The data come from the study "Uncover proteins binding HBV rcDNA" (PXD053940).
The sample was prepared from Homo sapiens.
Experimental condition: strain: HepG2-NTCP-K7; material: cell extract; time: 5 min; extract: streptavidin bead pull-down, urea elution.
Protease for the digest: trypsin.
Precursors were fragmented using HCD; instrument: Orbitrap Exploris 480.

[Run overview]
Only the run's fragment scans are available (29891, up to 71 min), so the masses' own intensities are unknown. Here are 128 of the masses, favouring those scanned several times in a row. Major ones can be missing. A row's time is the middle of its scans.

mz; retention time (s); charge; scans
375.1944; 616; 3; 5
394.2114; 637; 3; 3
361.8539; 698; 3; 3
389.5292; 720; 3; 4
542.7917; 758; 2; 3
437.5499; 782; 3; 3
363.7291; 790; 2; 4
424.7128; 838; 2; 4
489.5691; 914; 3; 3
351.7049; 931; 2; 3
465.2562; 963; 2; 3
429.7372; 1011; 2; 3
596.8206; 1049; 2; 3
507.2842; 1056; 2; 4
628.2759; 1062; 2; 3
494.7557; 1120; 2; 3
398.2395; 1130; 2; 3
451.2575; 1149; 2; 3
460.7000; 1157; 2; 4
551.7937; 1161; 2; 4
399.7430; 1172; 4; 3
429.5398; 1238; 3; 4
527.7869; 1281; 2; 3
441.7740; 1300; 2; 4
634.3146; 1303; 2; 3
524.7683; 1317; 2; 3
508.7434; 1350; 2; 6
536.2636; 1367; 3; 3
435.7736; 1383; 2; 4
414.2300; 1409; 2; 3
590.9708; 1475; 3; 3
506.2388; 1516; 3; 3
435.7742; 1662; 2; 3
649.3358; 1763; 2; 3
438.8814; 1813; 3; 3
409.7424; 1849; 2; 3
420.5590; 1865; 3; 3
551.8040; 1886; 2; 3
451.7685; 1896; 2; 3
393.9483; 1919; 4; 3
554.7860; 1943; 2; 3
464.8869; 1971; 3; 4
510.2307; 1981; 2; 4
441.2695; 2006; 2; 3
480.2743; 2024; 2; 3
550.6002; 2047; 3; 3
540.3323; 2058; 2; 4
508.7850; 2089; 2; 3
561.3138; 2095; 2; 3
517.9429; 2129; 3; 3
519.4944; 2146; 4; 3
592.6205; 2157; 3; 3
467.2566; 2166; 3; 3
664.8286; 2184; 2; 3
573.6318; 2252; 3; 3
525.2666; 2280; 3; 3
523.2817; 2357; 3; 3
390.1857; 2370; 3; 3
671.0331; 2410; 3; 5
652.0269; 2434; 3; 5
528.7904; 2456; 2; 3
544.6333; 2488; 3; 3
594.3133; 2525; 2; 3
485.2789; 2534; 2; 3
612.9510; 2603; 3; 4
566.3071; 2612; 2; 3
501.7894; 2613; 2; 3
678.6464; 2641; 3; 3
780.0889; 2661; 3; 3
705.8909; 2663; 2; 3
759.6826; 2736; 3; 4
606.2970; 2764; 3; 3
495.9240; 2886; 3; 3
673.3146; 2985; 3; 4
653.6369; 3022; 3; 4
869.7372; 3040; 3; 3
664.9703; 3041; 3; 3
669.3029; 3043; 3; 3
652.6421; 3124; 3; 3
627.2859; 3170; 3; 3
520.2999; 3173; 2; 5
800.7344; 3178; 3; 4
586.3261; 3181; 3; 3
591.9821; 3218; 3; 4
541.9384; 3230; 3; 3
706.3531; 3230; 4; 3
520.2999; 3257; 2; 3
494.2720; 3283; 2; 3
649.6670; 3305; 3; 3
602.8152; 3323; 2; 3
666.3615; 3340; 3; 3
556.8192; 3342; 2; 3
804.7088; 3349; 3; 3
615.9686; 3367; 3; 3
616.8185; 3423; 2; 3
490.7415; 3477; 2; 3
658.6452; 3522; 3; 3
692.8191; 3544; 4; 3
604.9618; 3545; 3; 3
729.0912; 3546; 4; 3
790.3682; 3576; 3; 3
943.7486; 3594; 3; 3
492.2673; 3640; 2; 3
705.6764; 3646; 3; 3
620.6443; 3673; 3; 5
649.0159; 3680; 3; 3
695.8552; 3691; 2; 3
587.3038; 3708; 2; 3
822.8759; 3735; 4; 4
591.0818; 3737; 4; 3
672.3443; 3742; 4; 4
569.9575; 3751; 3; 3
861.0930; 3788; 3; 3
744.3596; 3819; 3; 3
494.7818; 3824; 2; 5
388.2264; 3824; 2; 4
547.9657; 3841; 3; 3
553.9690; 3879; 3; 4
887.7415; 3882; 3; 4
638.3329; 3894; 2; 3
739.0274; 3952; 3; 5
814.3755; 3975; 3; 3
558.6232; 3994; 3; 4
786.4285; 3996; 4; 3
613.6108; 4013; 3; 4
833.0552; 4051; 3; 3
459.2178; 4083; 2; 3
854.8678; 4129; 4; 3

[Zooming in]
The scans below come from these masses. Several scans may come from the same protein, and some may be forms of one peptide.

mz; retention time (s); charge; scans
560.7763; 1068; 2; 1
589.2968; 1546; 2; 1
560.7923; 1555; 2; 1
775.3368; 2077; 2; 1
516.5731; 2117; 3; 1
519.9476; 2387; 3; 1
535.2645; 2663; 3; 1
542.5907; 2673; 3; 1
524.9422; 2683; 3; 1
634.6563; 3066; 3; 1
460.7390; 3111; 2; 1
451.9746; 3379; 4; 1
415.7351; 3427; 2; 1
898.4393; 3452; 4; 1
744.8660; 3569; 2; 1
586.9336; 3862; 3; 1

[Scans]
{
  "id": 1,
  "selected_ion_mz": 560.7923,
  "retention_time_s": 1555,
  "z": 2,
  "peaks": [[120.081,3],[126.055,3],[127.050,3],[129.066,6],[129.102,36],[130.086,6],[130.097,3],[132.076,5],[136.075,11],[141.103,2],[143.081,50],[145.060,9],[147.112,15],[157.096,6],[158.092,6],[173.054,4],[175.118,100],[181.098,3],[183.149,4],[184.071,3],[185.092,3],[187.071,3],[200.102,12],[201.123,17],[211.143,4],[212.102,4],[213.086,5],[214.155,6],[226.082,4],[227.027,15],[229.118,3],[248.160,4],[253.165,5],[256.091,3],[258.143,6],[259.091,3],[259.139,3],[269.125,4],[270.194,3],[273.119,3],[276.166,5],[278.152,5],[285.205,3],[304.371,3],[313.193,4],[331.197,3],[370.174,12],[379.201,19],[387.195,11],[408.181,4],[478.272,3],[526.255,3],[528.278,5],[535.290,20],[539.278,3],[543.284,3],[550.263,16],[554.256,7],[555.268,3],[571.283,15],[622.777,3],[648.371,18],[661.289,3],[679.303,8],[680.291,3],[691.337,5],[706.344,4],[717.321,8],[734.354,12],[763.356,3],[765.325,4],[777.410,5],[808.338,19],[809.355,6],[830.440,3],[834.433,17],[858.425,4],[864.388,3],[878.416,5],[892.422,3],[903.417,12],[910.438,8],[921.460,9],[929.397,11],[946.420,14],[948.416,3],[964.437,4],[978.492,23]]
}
Peak annotations: 147.112 -> y1 +K; 278.152 -> y2 +M; 379.201 -> y3 +T; 478.272 -> y4 +V; 535.290 -> y5 +G; 648.371 -> y6 +L; 777.410 -> y7 +E; 834.433 -> y8 +G; 921.460 -> y9 +S; 978.492 -> y10 +G; 143.081 -> b2 +AA; 200.102 -> b3 +G; 129.102 -> y1-H2O; 130.086 -> y1-NH3; 269.125 -> b4-H2O; 258.143 -> internal GVT; 273.119 -> internal AGSG
Best match: AAGSGELGVTMK
ID confidence: 90%

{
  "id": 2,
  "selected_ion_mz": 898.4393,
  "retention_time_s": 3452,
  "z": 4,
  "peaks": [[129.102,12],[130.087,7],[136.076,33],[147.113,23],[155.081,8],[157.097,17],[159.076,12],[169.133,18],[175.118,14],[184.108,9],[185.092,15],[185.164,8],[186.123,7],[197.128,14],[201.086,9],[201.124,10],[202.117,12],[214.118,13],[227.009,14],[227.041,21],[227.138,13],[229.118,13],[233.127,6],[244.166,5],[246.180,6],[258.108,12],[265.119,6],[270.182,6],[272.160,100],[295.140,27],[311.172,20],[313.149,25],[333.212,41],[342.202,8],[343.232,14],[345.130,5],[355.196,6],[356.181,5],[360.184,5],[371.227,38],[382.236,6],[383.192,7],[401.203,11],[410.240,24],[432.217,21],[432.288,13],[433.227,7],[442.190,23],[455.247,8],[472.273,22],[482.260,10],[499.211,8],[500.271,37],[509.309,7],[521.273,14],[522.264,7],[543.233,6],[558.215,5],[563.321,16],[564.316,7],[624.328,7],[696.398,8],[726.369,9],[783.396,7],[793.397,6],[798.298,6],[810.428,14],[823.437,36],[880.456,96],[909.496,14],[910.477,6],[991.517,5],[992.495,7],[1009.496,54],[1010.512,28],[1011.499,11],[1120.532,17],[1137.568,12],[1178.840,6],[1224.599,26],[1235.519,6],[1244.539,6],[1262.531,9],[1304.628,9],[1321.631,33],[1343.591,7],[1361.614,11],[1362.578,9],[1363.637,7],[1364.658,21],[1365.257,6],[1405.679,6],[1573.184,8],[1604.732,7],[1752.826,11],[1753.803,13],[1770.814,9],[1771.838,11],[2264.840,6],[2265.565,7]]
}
Peak annotations: 147.113 -> y1 +K; 246.180 -> y2 +V; 333.212 -> y3 +S; 432.288 -> y4 +V; 563.321 -> y5 +M; 823.437 -> y7 +PY; 880.456 -> y8 +G; 1009.496 -> y9 +E; 1137.568 -> y10 +Q; 1224.599 -> y11 +S; 1321.631 -> y12 +P; 793.397 -> y14^2+ +YT; 159.076 -> b2 +TG; 272.160 -> b3 +L; 371.227 -> b4 +V; 500.271 -> b5 +E; 696.398 -> b7 +PV; 810.428 -> b8 +N; 909.496 -> b9 +V; 129.102 -> y1-H2O; 130.087 -> y1-NH3; 432.217 -> y8-NH3^2+; 992.495 -> y9-NH3; 1120.532 -> y10-NH3; 1304.628 -> y12-NH3; 1405.679 -> y13-NH3; 482.260 -> b5-H2O; 244.166 -> a3; 343.232 -> a4; 472.273 -> a5; 155.081 -> internal GP; 157.097 -> internal PS-CO; 169.133 -> internal PV-CO; 185.092 -> internal PS; 186.123 -> internal VN-CO; 197.128 -> internal PV; 201.124 -> internal TV; 214.118 -> internal VN; 229.118 -> internal VE; 258.108 -> internal QE; 265.119 -> internal TY; 270.182 -> internal GLV; 295.140 -> internal PSQ-H2O; 311.172 -> internal PVN; 313.149 -> internal PSQ; 342.202 -> internal LVE; 410.240 -> internal PVNV; 442.190 -> internal PSQE; 499.211 -> internal PSQEG; 509.309 -> internal PVNVV; 136.076 -> immonium Y
Best match: TGLVEPVNVVDNGDGTHTVTYTPSQEGPYMVSVK
ID confidence: 99%

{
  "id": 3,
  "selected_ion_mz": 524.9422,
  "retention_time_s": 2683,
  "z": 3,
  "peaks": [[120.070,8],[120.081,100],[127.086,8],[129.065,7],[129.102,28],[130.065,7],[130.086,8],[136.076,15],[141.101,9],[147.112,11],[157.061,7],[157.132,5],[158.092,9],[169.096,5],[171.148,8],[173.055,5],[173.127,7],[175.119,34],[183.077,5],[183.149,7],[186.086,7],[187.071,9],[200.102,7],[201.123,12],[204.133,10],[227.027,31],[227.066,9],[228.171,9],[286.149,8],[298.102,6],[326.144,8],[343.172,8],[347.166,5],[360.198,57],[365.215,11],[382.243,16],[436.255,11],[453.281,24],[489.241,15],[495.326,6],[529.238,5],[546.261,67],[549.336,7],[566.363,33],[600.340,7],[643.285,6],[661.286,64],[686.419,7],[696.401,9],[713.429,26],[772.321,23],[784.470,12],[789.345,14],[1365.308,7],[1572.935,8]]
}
Peak annotations: 175.119 -> y1 +R; 360.198 -> y3 +GQ; 489.241 -> y4 +E; 546.261 -> y5 +G; 661.286 -> y6 +D; 789.345 -> y7 +Q; 453.281 -> b4; 566.363 -> b5 +I; 713.429 -> b6 +F; 784.470 -> b7 +A; 158.092 -> y1-NH3; 286.149 -> y2-NH3; 343.172 -> y3-NH3; 529.238 -> y5-NH3; 643.285 -> y6-H2O; 772.321 -> y7-NH3; 436.255 -> b4-NH3; 549.336 -> b5-NH3; 696.401 -> b6-NH3; 173.055 -> internal DG; 186.086 -> internal GQ; 187.071 -> internal GE; 200.102 -> internal AQ; 120.081 -> immonium F
Best match: [+43.0058]-APLKIFAQDGEGQR
ID confidence: 55%
Alternatives: APLK[+43.0058]IFAQDGEGQR 30%

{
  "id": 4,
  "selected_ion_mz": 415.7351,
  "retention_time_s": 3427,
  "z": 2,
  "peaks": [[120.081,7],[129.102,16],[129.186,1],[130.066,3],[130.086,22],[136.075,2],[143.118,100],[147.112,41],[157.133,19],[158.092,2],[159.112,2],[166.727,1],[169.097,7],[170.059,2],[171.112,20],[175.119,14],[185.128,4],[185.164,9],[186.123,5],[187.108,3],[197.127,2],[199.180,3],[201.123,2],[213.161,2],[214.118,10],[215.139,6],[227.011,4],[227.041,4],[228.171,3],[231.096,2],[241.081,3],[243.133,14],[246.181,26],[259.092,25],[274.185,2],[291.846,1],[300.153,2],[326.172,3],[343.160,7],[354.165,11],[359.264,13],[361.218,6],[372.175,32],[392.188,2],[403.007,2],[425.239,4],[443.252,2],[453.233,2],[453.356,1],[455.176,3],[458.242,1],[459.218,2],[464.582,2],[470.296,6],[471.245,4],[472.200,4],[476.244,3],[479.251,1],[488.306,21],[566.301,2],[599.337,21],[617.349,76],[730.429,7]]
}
Peak annotations: 147.112 -> y1 +K; 246.181 -> y2 +V; 359.264 -> y3 +L; 488.306 -> y4 +E; 617.349 -> y5 +E; 730.429 -> y6 +L; 214.118 -> b2 +[+43.0058]-GL; 343.160 -> b3 +E; 472.200 -> b4 +E; 129.102 -> y1-H2O; 130.086 -> y1-NH3; 228.171 -> y2-H2O; 470.296 -> y4-H2O; 599.337 -> y5-H2O; 186.123 -> a2; 185.164 -> internal LV-CO; 213.161 -> internal LV; 215.139 -> internal LE-CO; 231.096 -> internal EE-CO; 241.081 -> internal EE-H2O; 243.133 -> internal LE; 259.092 -> internal EE; 354.165 -> internal LEE-H2O; 372.175 -> internal LEE; 471.245 -> internal EELV
Best match: [+43.0058]-GLEELVK
ID confidence: 85%

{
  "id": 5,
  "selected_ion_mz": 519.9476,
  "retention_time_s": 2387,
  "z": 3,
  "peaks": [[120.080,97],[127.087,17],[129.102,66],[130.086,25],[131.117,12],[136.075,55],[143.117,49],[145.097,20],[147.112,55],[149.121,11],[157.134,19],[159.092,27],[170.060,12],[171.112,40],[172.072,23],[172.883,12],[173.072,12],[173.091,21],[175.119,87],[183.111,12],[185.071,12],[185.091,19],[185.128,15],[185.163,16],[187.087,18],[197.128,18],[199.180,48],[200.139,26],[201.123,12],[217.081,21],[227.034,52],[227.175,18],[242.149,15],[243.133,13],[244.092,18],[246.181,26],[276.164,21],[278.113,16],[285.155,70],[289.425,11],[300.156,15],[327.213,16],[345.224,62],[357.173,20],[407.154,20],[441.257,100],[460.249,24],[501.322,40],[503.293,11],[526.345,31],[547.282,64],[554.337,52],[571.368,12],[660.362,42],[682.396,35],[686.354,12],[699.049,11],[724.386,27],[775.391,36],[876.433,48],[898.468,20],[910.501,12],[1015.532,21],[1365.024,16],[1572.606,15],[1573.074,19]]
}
Peak annotations: 175.119 -> y1 +R; 345.224 -> y3 +GL; 460.249 -> y4 +D; 547.282 -> y5 +S; 660.362 -> y6 +L; 775.391 -> y7 +D; 876.433 -> y8 +T; 327.213 -> b3 +RIG; 441.257 -> b4 +N; 554.337 -> b5 +L; 682.396 -> b6 +Q; 898.468 -> b8 +TD; 127.087 -> b2-NH3^2+; 526.345 -> a5; 285.155 -> internal IGN
Best match: RIGNLQTDLSDGLR
ID confidence: 99%

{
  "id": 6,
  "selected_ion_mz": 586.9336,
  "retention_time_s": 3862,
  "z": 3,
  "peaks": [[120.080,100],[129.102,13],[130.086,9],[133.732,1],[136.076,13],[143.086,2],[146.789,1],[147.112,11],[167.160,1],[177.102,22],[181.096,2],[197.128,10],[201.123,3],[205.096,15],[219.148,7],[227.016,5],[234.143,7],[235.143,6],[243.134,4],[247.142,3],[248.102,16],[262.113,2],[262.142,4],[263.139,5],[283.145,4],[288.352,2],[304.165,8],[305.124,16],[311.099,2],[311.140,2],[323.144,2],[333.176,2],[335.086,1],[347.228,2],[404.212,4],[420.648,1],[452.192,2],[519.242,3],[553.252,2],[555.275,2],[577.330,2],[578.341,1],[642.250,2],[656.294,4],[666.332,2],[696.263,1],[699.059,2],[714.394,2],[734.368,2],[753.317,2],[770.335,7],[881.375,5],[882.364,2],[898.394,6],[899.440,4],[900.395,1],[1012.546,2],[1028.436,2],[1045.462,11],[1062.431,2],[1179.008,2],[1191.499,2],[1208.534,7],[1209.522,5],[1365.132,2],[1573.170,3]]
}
Peak annotations: 147.112 -> y1 +K; 262.142 -> y2 +D; 333.176 -> y3 +A; 404.212 -> y4 +A; 519.242 -> y5 +D; 656.294 -> y6 +H; 770.335 -> y7 +N; 898.394 -> y8 +Q; 1045.462 -> y9 +F; 1208.534 -> y10 +Y; 248.102 -> b2 +[+43.0058]-GF; 305.124 -> b3 +G; 452.192 -> b4 +F; 129.102 -> y1-H2O; 130.086 -> y1-NH3; 753.317 -> y7-NH3; 881.375 -> y8-NH3; 1028.436 -> y9-NH3; 1191.499 -> y10-NH3; 177.102 -> internal FG-CO; 205.096 -> internal FG; 219.148 -> internal FV-CO; 235.143 -> internal VY-CO; 247.142 -> internal FV; 263.139 -> internal VY; 283.145 -> internal YF-CO; 304.165 -> internal GFV; 311.140 -> internal YF; 120.080 -> immonium F; 136.076 -> immonium Y
Best match: [+43.0058]-GFGFVYFQNHDAADK
ID confidence: 85%

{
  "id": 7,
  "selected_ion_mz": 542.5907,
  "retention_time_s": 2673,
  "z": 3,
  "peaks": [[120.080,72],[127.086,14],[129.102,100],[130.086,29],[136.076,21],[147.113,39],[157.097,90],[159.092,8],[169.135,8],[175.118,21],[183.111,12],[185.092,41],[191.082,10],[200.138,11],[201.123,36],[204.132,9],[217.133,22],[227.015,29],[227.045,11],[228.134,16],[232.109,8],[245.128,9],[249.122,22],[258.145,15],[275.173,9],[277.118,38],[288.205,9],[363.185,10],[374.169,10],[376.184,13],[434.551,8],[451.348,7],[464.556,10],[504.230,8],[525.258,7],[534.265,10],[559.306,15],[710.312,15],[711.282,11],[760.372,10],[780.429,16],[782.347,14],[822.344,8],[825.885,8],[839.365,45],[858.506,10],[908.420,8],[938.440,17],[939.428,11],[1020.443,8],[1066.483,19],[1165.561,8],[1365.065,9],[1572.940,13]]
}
Peak annotations: 147.113 -> y1 +K; 275.173 -> y2 +Q; 534.265 -> y5 +AGM; 782.347 -> y7 +PE[+21.9819]; 839.365 -> y8 +G; 938.440 -> y9 +V; 1066.483 -> y10 +Q; 1165.561 -> y11 +V; 185.092 -> b2 +SP; 129.102 -> y1-H2O; 130.086 -> y1-NH3; 258.145 -> y2-NH3; 822.344 -> y8-NH3; 157.097 -> a2; 200.138 -> internal VQ-CO; 217.133 -> internal PF-CO; 228.134 -> internal VQ; 245.128 -> internal PF; 249.122 -> internal FE-CO; 277.118 -> internal FE; 374.169 -> internal PFE; 376.184 -> internal FEV; 120.080 -> immonium F
Best match: SPFEVQVGPEAGMQK + a sodium ion in place of a proton (+21.982 Da) (site open)
ID confidence: 90%

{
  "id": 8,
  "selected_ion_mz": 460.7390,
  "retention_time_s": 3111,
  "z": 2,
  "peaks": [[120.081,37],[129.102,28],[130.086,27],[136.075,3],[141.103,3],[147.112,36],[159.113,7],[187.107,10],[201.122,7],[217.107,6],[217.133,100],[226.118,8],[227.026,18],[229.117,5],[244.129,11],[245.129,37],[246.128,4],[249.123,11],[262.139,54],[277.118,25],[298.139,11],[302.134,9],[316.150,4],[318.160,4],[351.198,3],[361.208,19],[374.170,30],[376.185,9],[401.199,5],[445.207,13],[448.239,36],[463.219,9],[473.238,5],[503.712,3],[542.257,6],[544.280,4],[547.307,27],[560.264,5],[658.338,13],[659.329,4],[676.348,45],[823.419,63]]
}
Peak annotations: 147.112 -> y1 +K; 262.139 -> y2 +D; 361.208 -> y3 +V; 448.239 -> y4 +S; 547.307 -> y5 +V; 676.348 -> y6 +E; 823.419 -> y7 +F; 245.129 -> b2 +PF; 374.170 -> b3 +E; 473.238 -> b4 +V; 560.264 -> b5 +S; 129.102 -> y1-H2O; 130.086 -> y1-NH3; 244.129 -> y2-H2O; 658.338 -> y6-H2O; 542.257 -> b5-H2O; 217.133 -> a2; 159.113 -> internal VS-CO; 187.107 -> internal VS; 201.122 -> internal EV-CO; 229.117 -> internal EV; 249.123 -> internal FE-CO; 277.118 -> internal FE; 298.139 -> internal EVS-H2O; 302.134 -> internal SVD; 316.150 -> internal EVS; 376.185 -> internal FEV; 401.199 -> internal VSVD; 463.219 -> internal FEVS; 120.081 -> immonium F
Best match: PFEVSVDK
ID confidence: 99%

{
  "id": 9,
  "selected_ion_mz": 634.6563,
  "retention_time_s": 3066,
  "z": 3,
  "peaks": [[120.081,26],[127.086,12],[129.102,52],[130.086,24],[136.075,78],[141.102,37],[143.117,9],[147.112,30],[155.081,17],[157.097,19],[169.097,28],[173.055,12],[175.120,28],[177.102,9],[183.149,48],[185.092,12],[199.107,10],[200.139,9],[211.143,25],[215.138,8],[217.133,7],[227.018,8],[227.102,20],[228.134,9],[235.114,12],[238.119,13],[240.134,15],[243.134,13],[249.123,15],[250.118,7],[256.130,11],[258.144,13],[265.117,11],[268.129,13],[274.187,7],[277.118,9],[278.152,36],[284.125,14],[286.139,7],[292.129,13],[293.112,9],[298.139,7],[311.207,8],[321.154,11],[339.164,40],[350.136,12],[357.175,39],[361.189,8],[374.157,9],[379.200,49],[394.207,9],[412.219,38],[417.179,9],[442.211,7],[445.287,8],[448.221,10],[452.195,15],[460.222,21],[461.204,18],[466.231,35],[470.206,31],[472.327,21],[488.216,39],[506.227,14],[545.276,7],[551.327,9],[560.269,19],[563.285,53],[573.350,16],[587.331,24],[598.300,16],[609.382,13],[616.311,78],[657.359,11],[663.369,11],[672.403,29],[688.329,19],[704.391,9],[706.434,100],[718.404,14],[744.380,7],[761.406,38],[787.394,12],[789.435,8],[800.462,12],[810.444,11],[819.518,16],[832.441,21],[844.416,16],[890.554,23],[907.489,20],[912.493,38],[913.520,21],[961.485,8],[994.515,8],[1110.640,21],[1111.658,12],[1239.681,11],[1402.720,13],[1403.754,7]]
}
Peak annotations: 175.120 -> y1 +R; 274.187 -> y2 +V; 445.287 -> y3 +K[+43.0058]; 573.350 -> y4 +Q; 704.391 -> y5 +M; 761.406 -> y6 +G; 832.441 -> y7 +A; 961.485 -> y8 +E; 185.092 -> b2 +SP; 461.204 -> b4 +FE; 560.269 -> b5 +V; 688.329 -> b6 +Q; 787.394 -> b7 +V; 844.416 -> b8 +G; 744.380 -> y6-NH3; 157.097 -> a2; 120.081 -> immonium F
Best match: SPFEVQVGPEAGMQK[+43.0058]VR
ID confidence: 40%

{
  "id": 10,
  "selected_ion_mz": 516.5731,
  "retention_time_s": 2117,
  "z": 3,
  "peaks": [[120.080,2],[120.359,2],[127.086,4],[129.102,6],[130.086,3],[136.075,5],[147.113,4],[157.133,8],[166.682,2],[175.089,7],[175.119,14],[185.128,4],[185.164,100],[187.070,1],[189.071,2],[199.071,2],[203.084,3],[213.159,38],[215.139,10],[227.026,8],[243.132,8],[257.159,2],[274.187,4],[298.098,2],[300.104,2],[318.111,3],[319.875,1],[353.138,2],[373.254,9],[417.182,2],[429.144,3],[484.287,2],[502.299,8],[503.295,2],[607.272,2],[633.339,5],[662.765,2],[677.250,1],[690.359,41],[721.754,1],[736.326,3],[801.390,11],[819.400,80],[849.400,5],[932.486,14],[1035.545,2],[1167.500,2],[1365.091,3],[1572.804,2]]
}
Peak annotations: none
Best match: no confident match

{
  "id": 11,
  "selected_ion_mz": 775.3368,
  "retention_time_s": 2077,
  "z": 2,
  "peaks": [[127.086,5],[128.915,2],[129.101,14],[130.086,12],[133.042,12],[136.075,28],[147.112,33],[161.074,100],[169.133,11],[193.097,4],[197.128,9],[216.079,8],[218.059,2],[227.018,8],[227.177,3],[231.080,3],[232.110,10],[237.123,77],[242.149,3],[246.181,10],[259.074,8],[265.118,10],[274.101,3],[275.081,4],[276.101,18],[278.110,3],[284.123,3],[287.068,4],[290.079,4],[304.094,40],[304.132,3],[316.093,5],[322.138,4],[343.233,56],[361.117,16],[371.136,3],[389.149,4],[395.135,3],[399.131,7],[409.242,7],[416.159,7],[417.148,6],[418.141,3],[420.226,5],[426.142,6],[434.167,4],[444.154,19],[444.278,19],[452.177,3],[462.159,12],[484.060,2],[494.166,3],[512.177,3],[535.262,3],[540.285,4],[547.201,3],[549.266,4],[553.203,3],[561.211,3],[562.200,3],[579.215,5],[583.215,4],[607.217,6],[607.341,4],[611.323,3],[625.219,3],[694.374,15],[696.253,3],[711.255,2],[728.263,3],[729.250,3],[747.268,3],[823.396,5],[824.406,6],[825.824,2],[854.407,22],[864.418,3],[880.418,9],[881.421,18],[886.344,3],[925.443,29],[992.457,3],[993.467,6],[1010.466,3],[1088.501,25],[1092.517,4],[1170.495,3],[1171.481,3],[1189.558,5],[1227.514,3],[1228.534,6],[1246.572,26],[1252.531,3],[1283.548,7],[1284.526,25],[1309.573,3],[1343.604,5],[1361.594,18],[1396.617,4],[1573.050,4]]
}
Peak annotations: 147.112 -> y1 +K; 246.181 -> y2 +V; 343.233 -> y3 +P; 444.278 -> y4 +T; 607.341 -> y5 +Y; 694.374 -> y6 +S; 854.407 -> y7 +C[+57.0215]; 925.443 -> y8 +A; 1088.501 -> y9 +Y; 1189.558 -> y10 +T; 1246.572 -> y11 +G; 1361.594 -> y12 +D; 304.094 -> b2 +[+57.0215]-MD; 361.117 -> b3 +G; 462.159 -> b4 +T; 625.219 -> b5 +Y; 696.253 -> b6 +A; 129.101 -> y1-H2O; 130.086 -> y1-NH3; 1343.604 -> y12-H2O; 444.154 -> b4-H2O; 607.217 -> b5-H2O; 161.074 -> a1; 276.101 -> a2; 434.167 -> a4; 169.133 -> internal PV-CO; 197.128 -> internal PV; 237.123 -> internal TY-CO; 265.118 -> internal TY; 274.101 -> internal DGT; 322.138 -> internal GTY; 395.135 -> internal YAC[+57.0215]; 512.177 -> internal C[+57.0215]SYT; 133.042 -> immonium C(cam); 136.075 -> immonium Y
Best match: [+57.0215]-MDGTYAC[+57.0215]SYTPVK
ID confidence: 85%

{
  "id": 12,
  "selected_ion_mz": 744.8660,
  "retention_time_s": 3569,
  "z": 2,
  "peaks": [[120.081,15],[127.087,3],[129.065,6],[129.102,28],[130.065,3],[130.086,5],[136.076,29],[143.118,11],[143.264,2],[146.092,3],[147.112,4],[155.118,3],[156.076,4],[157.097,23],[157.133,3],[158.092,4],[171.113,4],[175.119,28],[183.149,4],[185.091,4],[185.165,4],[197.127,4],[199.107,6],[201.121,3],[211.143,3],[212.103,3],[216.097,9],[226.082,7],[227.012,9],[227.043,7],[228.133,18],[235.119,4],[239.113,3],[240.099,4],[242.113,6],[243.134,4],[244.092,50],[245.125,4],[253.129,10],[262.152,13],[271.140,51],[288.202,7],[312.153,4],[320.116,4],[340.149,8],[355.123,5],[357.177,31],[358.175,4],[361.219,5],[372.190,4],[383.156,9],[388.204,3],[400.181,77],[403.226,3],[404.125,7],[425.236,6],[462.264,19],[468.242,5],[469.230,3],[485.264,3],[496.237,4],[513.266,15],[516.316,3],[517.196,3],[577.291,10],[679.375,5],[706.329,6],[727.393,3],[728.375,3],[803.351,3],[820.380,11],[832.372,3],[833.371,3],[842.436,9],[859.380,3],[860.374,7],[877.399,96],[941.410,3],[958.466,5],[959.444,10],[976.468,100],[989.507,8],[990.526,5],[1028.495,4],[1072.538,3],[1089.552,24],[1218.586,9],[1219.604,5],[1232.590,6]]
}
Peak annotations: 175.119 -> y1 +R; 262.152 -> y2 +S; 361.219 -> y3 +V; 462.264 -> y4 +T; 577.291 -> y5 +D; 706.329 -> y6 +E; 820.380 -> y7 +N; 877.399 -> y8 +G; 976.468 -> y9 +V; 1089.552 -> y10 +I; 1218.586 -> y11 +E; 157.097 -> b1 +[+43.0058]-L; 271.140 -> b2 +N; 400.181 -> b3 +E; 513.266 -> b4 +I; 158.092 -> y1-NH3; 245.125 -> y2-NH3; 803.351 -> y7-NH3; 859.380 -> y8-H2O; 860.374 -> y8-NH3; 958.466 -> y9-H2O; 959.444 -> y9-NH3; 253.129 -> b2-H2O; 383.156 -> b3-NH3; 496.237 -> b4-NH3; 129.102 -> a1; 372.190 -> a3; 201.121 -> internal TV; 216.097 -> internal NE-CO; 226.082 -> internal NE-H2O; 243.134 -> internal EI; 244.092 -> internal NE; 357.177 -> internal NEI
Best match: [+43.0058]-LNEIVGNEDTVSR
ID confidence: 90%

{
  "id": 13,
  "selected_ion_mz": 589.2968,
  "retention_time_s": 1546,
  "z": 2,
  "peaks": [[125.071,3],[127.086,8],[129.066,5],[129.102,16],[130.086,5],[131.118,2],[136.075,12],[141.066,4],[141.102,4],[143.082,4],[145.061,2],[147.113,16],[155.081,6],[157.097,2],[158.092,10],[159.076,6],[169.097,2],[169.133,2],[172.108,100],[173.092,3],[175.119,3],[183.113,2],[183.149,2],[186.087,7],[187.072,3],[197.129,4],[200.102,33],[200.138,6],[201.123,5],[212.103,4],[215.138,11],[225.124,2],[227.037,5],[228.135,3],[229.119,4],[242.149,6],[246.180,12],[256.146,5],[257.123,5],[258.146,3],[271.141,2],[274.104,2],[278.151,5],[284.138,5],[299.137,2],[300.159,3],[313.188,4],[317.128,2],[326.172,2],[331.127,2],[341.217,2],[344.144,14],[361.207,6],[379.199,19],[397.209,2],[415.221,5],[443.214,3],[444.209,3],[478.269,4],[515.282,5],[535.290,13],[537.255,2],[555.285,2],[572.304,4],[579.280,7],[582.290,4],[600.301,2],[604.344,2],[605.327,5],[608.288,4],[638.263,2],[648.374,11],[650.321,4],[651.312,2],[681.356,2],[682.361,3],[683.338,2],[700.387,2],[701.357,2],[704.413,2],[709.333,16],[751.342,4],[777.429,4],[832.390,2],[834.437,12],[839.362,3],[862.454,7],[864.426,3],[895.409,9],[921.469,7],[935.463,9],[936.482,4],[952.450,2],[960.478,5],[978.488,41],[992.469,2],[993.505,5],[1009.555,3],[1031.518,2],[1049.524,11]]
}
Relative to scan 1, this peptide measures about 57.01 Da heavier. Shared peaks include that scan's y2, y3, y4, y5, y6, y8, y9 and y10.
Peak annotations: 147.113 -> y1 +K; 278.151 -> y2 +M; 379.199 -> y3 +T; 478.269 -> y4 +V; 535.290 -> y5 +G; 648.374 -> y6 +L; 834.437 -> y8 +GE; 921.469 -> y9 +S; 978.488 -> y10 +G; 1049.524 -> y11 +A; 129.066 -> b1 +[+57.0215]-A; 200.102 -> b2 +A; 257.123 -> b3 +G; 129.102 -> y1-H2O; 130.086 -> y1-NH3; 960.478 -> y10-H2O; 1031.518 -> y11-H2O; 172.108 -> a2; 145.061 -> internal GS; 157.097 -> internal GV; 159.076 -> internal GE-CO; 183.113 -> internal VT-H2O; 187.072 -> internal GE; 201.123 -> internal VT; 258.146 -> internal GVT; 274.104 -> internal SGE; 331.127 -> internal GSGE
Best match: [+57.0215]-AAGSGELGVTMK
ID confidence: 80%

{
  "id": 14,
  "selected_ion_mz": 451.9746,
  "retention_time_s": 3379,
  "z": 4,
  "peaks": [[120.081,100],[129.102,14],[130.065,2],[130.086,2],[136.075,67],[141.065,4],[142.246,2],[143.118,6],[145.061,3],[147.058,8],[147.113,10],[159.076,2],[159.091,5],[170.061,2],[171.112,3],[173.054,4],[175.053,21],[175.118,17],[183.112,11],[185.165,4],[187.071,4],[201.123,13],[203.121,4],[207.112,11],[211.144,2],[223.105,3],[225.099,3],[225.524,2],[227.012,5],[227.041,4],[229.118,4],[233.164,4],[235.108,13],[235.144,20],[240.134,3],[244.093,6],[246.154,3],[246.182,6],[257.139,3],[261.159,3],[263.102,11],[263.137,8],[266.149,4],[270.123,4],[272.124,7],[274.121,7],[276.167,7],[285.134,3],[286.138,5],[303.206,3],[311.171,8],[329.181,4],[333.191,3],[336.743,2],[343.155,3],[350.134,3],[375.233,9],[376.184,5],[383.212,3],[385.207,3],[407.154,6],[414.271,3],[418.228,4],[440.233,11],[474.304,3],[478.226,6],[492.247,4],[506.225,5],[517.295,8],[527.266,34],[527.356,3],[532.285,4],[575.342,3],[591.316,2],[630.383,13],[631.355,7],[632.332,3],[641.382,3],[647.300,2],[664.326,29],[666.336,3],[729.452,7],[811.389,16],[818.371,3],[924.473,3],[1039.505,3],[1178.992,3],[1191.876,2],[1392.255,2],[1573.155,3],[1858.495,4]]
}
Peak annotations: 175.118 -> y1 +R; 246.154 -> y2 +A; 383.212 -> y3 +H; 440.233 -> y4 +G; 527.266 -> y5 +S; 664.326 -> y6 +H; 811.389 -> y7 +F; 924.473 -> y8 +L; 1039.505 -> y9 +D; 263.137 -> b2 +VY; 506.225 -> b5 +ADG; 647.300 -> y6-NH3; 235.144 -> a2; 478.226 -> a5; 143.118 -> internal GI-CO; 145.061 -> internal SG; 159.076 -> internal AD-CO; 171.112 -> internal GI; 173.054 -> internal DG; 187.071 -> internal AD; 201.123 -> internal DL-CO; 207.112 -> internal YA-CO; 225.099 -> internal HS; 229.118 -> internal DL; 233.164 -> internal IF-CO; 235.108 -> internal YA; 244.093 -> internal ADG; 257.139 -> internal FH-CO; 261.159 -> internal IF; 263.102 -> internal FD; 285.134 -> internal FH; 286.138 -> internal DGI; 350.134 -> internal YAD; 376.184 -> internal IFD; 407.154 -> internal YADG; 120.081 -> immonium F; 136.075 -> immonium Y
Best match: VYADGIFDLFHSGHAR
ID confidence: 99%

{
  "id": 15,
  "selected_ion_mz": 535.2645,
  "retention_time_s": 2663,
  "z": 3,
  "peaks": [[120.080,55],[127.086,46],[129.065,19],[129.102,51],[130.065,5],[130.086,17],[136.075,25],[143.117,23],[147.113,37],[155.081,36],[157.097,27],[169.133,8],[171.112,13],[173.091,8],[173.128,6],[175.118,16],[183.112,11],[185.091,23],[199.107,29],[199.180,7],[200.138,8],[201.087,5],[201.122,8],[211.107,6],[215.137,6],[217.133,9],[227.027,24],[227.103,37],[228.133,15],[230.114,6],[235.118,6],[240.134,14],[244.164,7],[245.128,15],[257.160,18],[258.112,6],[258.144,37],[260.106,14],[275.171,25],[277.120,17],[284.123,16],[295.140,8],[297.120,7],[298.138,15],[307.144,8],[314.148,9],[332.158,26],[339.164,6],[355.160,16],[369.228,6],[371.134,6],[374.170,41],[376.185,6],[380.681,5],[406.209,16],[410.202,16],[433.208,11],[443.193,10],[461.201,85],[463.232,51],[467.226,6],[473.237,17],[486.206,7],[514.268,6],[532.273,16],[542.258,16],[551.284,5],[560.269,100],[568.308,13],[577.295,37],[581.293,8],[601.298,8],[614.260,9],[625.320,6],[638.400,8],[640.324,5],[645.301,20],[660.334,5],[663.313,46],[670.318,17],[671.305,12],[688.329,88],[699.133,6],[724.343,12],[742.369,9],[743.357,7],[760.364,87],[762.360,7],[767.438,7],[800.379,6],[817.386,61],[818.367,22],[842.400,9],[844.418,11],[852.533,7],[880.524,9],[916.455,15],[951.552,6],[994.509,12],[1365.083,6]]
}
Against scan 7, this peptide measures about 21.98 Da lighter. The peaks in common include that scan's b2, y1 and y2. Shifted by that mass: that scan's y7 to 760.364, y8 to 817.386, y9 to 916.455.
Peak annotations: 147.113 -> y1 +K; 275.171 -> y2 +Q; 406.209 -> y3 +M; 463.232 -> y4 +G; 663.313 -> y6 +EA; 760.364 -> y7 +P; 380.681 -> y7^2+; 817.386 -> y8 +G; 916.455 -> y9 +V; 185.091 -> b2 +SP; 332.158 -> b3 +F; 461.201 -> b4 +E; 560.269 -> b5 +V; 688.329 -> b6 +Q; 844.418 -> b8 +VG; 129.102 -> y1-H2O; 130.086 -> y1-NH3; 257.160 -> y2-H2O; 258.144 -> y2-NH3; 645.301 -> y6-H2O; 314.148 -> b3-H2O; 443.193 -> b4-H2O; 542.258 -> b5-H2O; 670.318 -> b6-H2O; 671.305 -> b6-NH3; 157.097 -> a2; 433.208 -> a4; 532.273 -> a5; 660.334 -> a6; 127.086 -> internal GP-CO; 129.065 -> internal AG; 155.081 -> internal GP; 173.091 -> internal EA-CO; 199.107 -> internal PE-CO; 200.138 -> internal VQ-CO; 201.087 -> internal EA; 217.133 -> internal PF-CO; 227.103 -> internal PE; 228.133 -> internal VQ; 245.128 -> internal PF; 260.106 -> internal MQ; 277.120 -> internal FE; 284.123 -> internal GPE; 298.138 -> internal PEA; 355.160 -> internal GPEA; 374.170 -> internal PFE; 376.185 -> internal FEV; 473.237 -> internal PFEV; 601.298 -> internal PFEVQ; 614.260 -> internal PEAGMQ; 120.080 -> immonium F
Best match: SPFEVQVGPEAGMQK
ID confidence: 99%

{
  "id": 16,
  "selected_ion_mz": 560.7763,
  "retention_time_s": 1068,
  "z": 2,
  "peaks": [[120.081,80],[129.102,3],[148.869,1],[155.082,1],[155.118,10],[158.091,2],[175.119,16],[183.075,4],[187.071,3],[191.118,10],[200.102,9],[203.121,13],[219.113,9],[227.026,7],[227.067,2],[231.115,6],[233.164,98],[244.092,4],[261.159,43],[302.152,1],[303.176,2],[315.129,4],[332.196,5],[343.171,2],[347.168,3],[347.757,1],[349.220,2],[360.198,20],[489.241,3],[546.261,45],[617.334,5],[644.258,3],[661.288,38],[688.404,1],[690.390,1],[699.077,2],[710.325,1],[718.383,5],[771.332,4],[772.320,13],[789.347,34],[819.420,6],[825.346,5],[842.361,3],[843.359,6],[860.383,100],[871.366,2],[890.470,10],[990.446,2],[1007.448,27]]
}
Peak annotations: 175.119 -> y1 +R; 303.176 -> y2 +Q; 360.198 -> y3 +G; 489.241 -> y4 +E; 546.261 -> y5 +G; 661.288 -> y6 +D; 789.347 -> y7 +Q; 860.383 -> y8 +A; 1007.448 -> y9 +F; 261.159 -> b2 +IF; 332.196 -> b3 +A; 158.091 -> y1-NH3; 343.171 -> y3-NH3; 644.258 -> y6-NH3; 771.332 -> y7-H2O; 772.320 -> y7-NH3; 843.359 -> y8-NH3; 233.164 -> a2; 187.071 -> internal GE; 191.118 -> internal FA-CO; 200.102 -> internal AQ; 219.113 -> internal FA; 244.092 -> internal QD; 315.129 -> internal AQD; 347.168 -> internal FAQ; 120.081 -> immonium F
Best match: IFAQDGEGQR
ID confidence: 90%

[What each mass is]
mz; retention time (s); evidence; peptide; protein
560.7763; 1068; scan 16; IFAQDGEGQR; FLNB
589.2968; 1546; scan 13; [+57.0215]-AAGSGELGVTMK (uncertain); FLNB, if the peptide is right
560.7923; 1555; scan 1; AAGSGELGVTMK; FLNB
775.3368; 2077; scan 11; [+57.0215]-MDGTYAC[+57.0215]SYTPVK; FLNB
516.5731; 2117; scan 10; unlabelled; -
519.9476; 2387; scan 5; RIGNLQTDLSDGLR; FLNB
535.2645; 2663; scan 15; SPFEVQVGPEAGMQK; FLNB
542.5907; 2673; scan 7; SPFEVQVGPEAGMQK and a sodium ion in place of a proton (+21.982 Da), position not fixed by the fragments; FLNB
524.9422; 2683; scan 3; [+43.0058]-APLKIFAQDGEGQR (site uncertain); FLNB
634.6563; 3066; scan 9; SPFEVQVGPEAGMQK[+43.0058]VR (only a guess); FLNB, if the peptide is right
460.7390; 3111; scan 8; PFEVSVDK; FLNB
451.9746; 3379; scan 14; VYADGIFDLFHSGHAR; PCYT1A (or a close relative)
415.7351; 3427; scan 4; [+43.0058]-GLEELVK; FLNB
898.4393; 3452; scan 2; TGLVEPVNVVDNGDGTHTVTYTPSQEGPYMVSVK; a variant or close relative of FLNB
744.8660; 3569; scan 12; [+43.0058]-LNEIVGNEDTVSR; RFC2
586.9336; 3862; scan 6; [+43.0058]-GFGFVYFQNHDAADK; HNRNPA0

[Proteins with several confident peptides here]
- Scans 1, 2, 3, 4, 5, 7, 8, 11, 15 and 16: 9 peptides of Filamin-B (FLNB, O75369) or of its close relatives. Scans 9 and 13 may belong here too.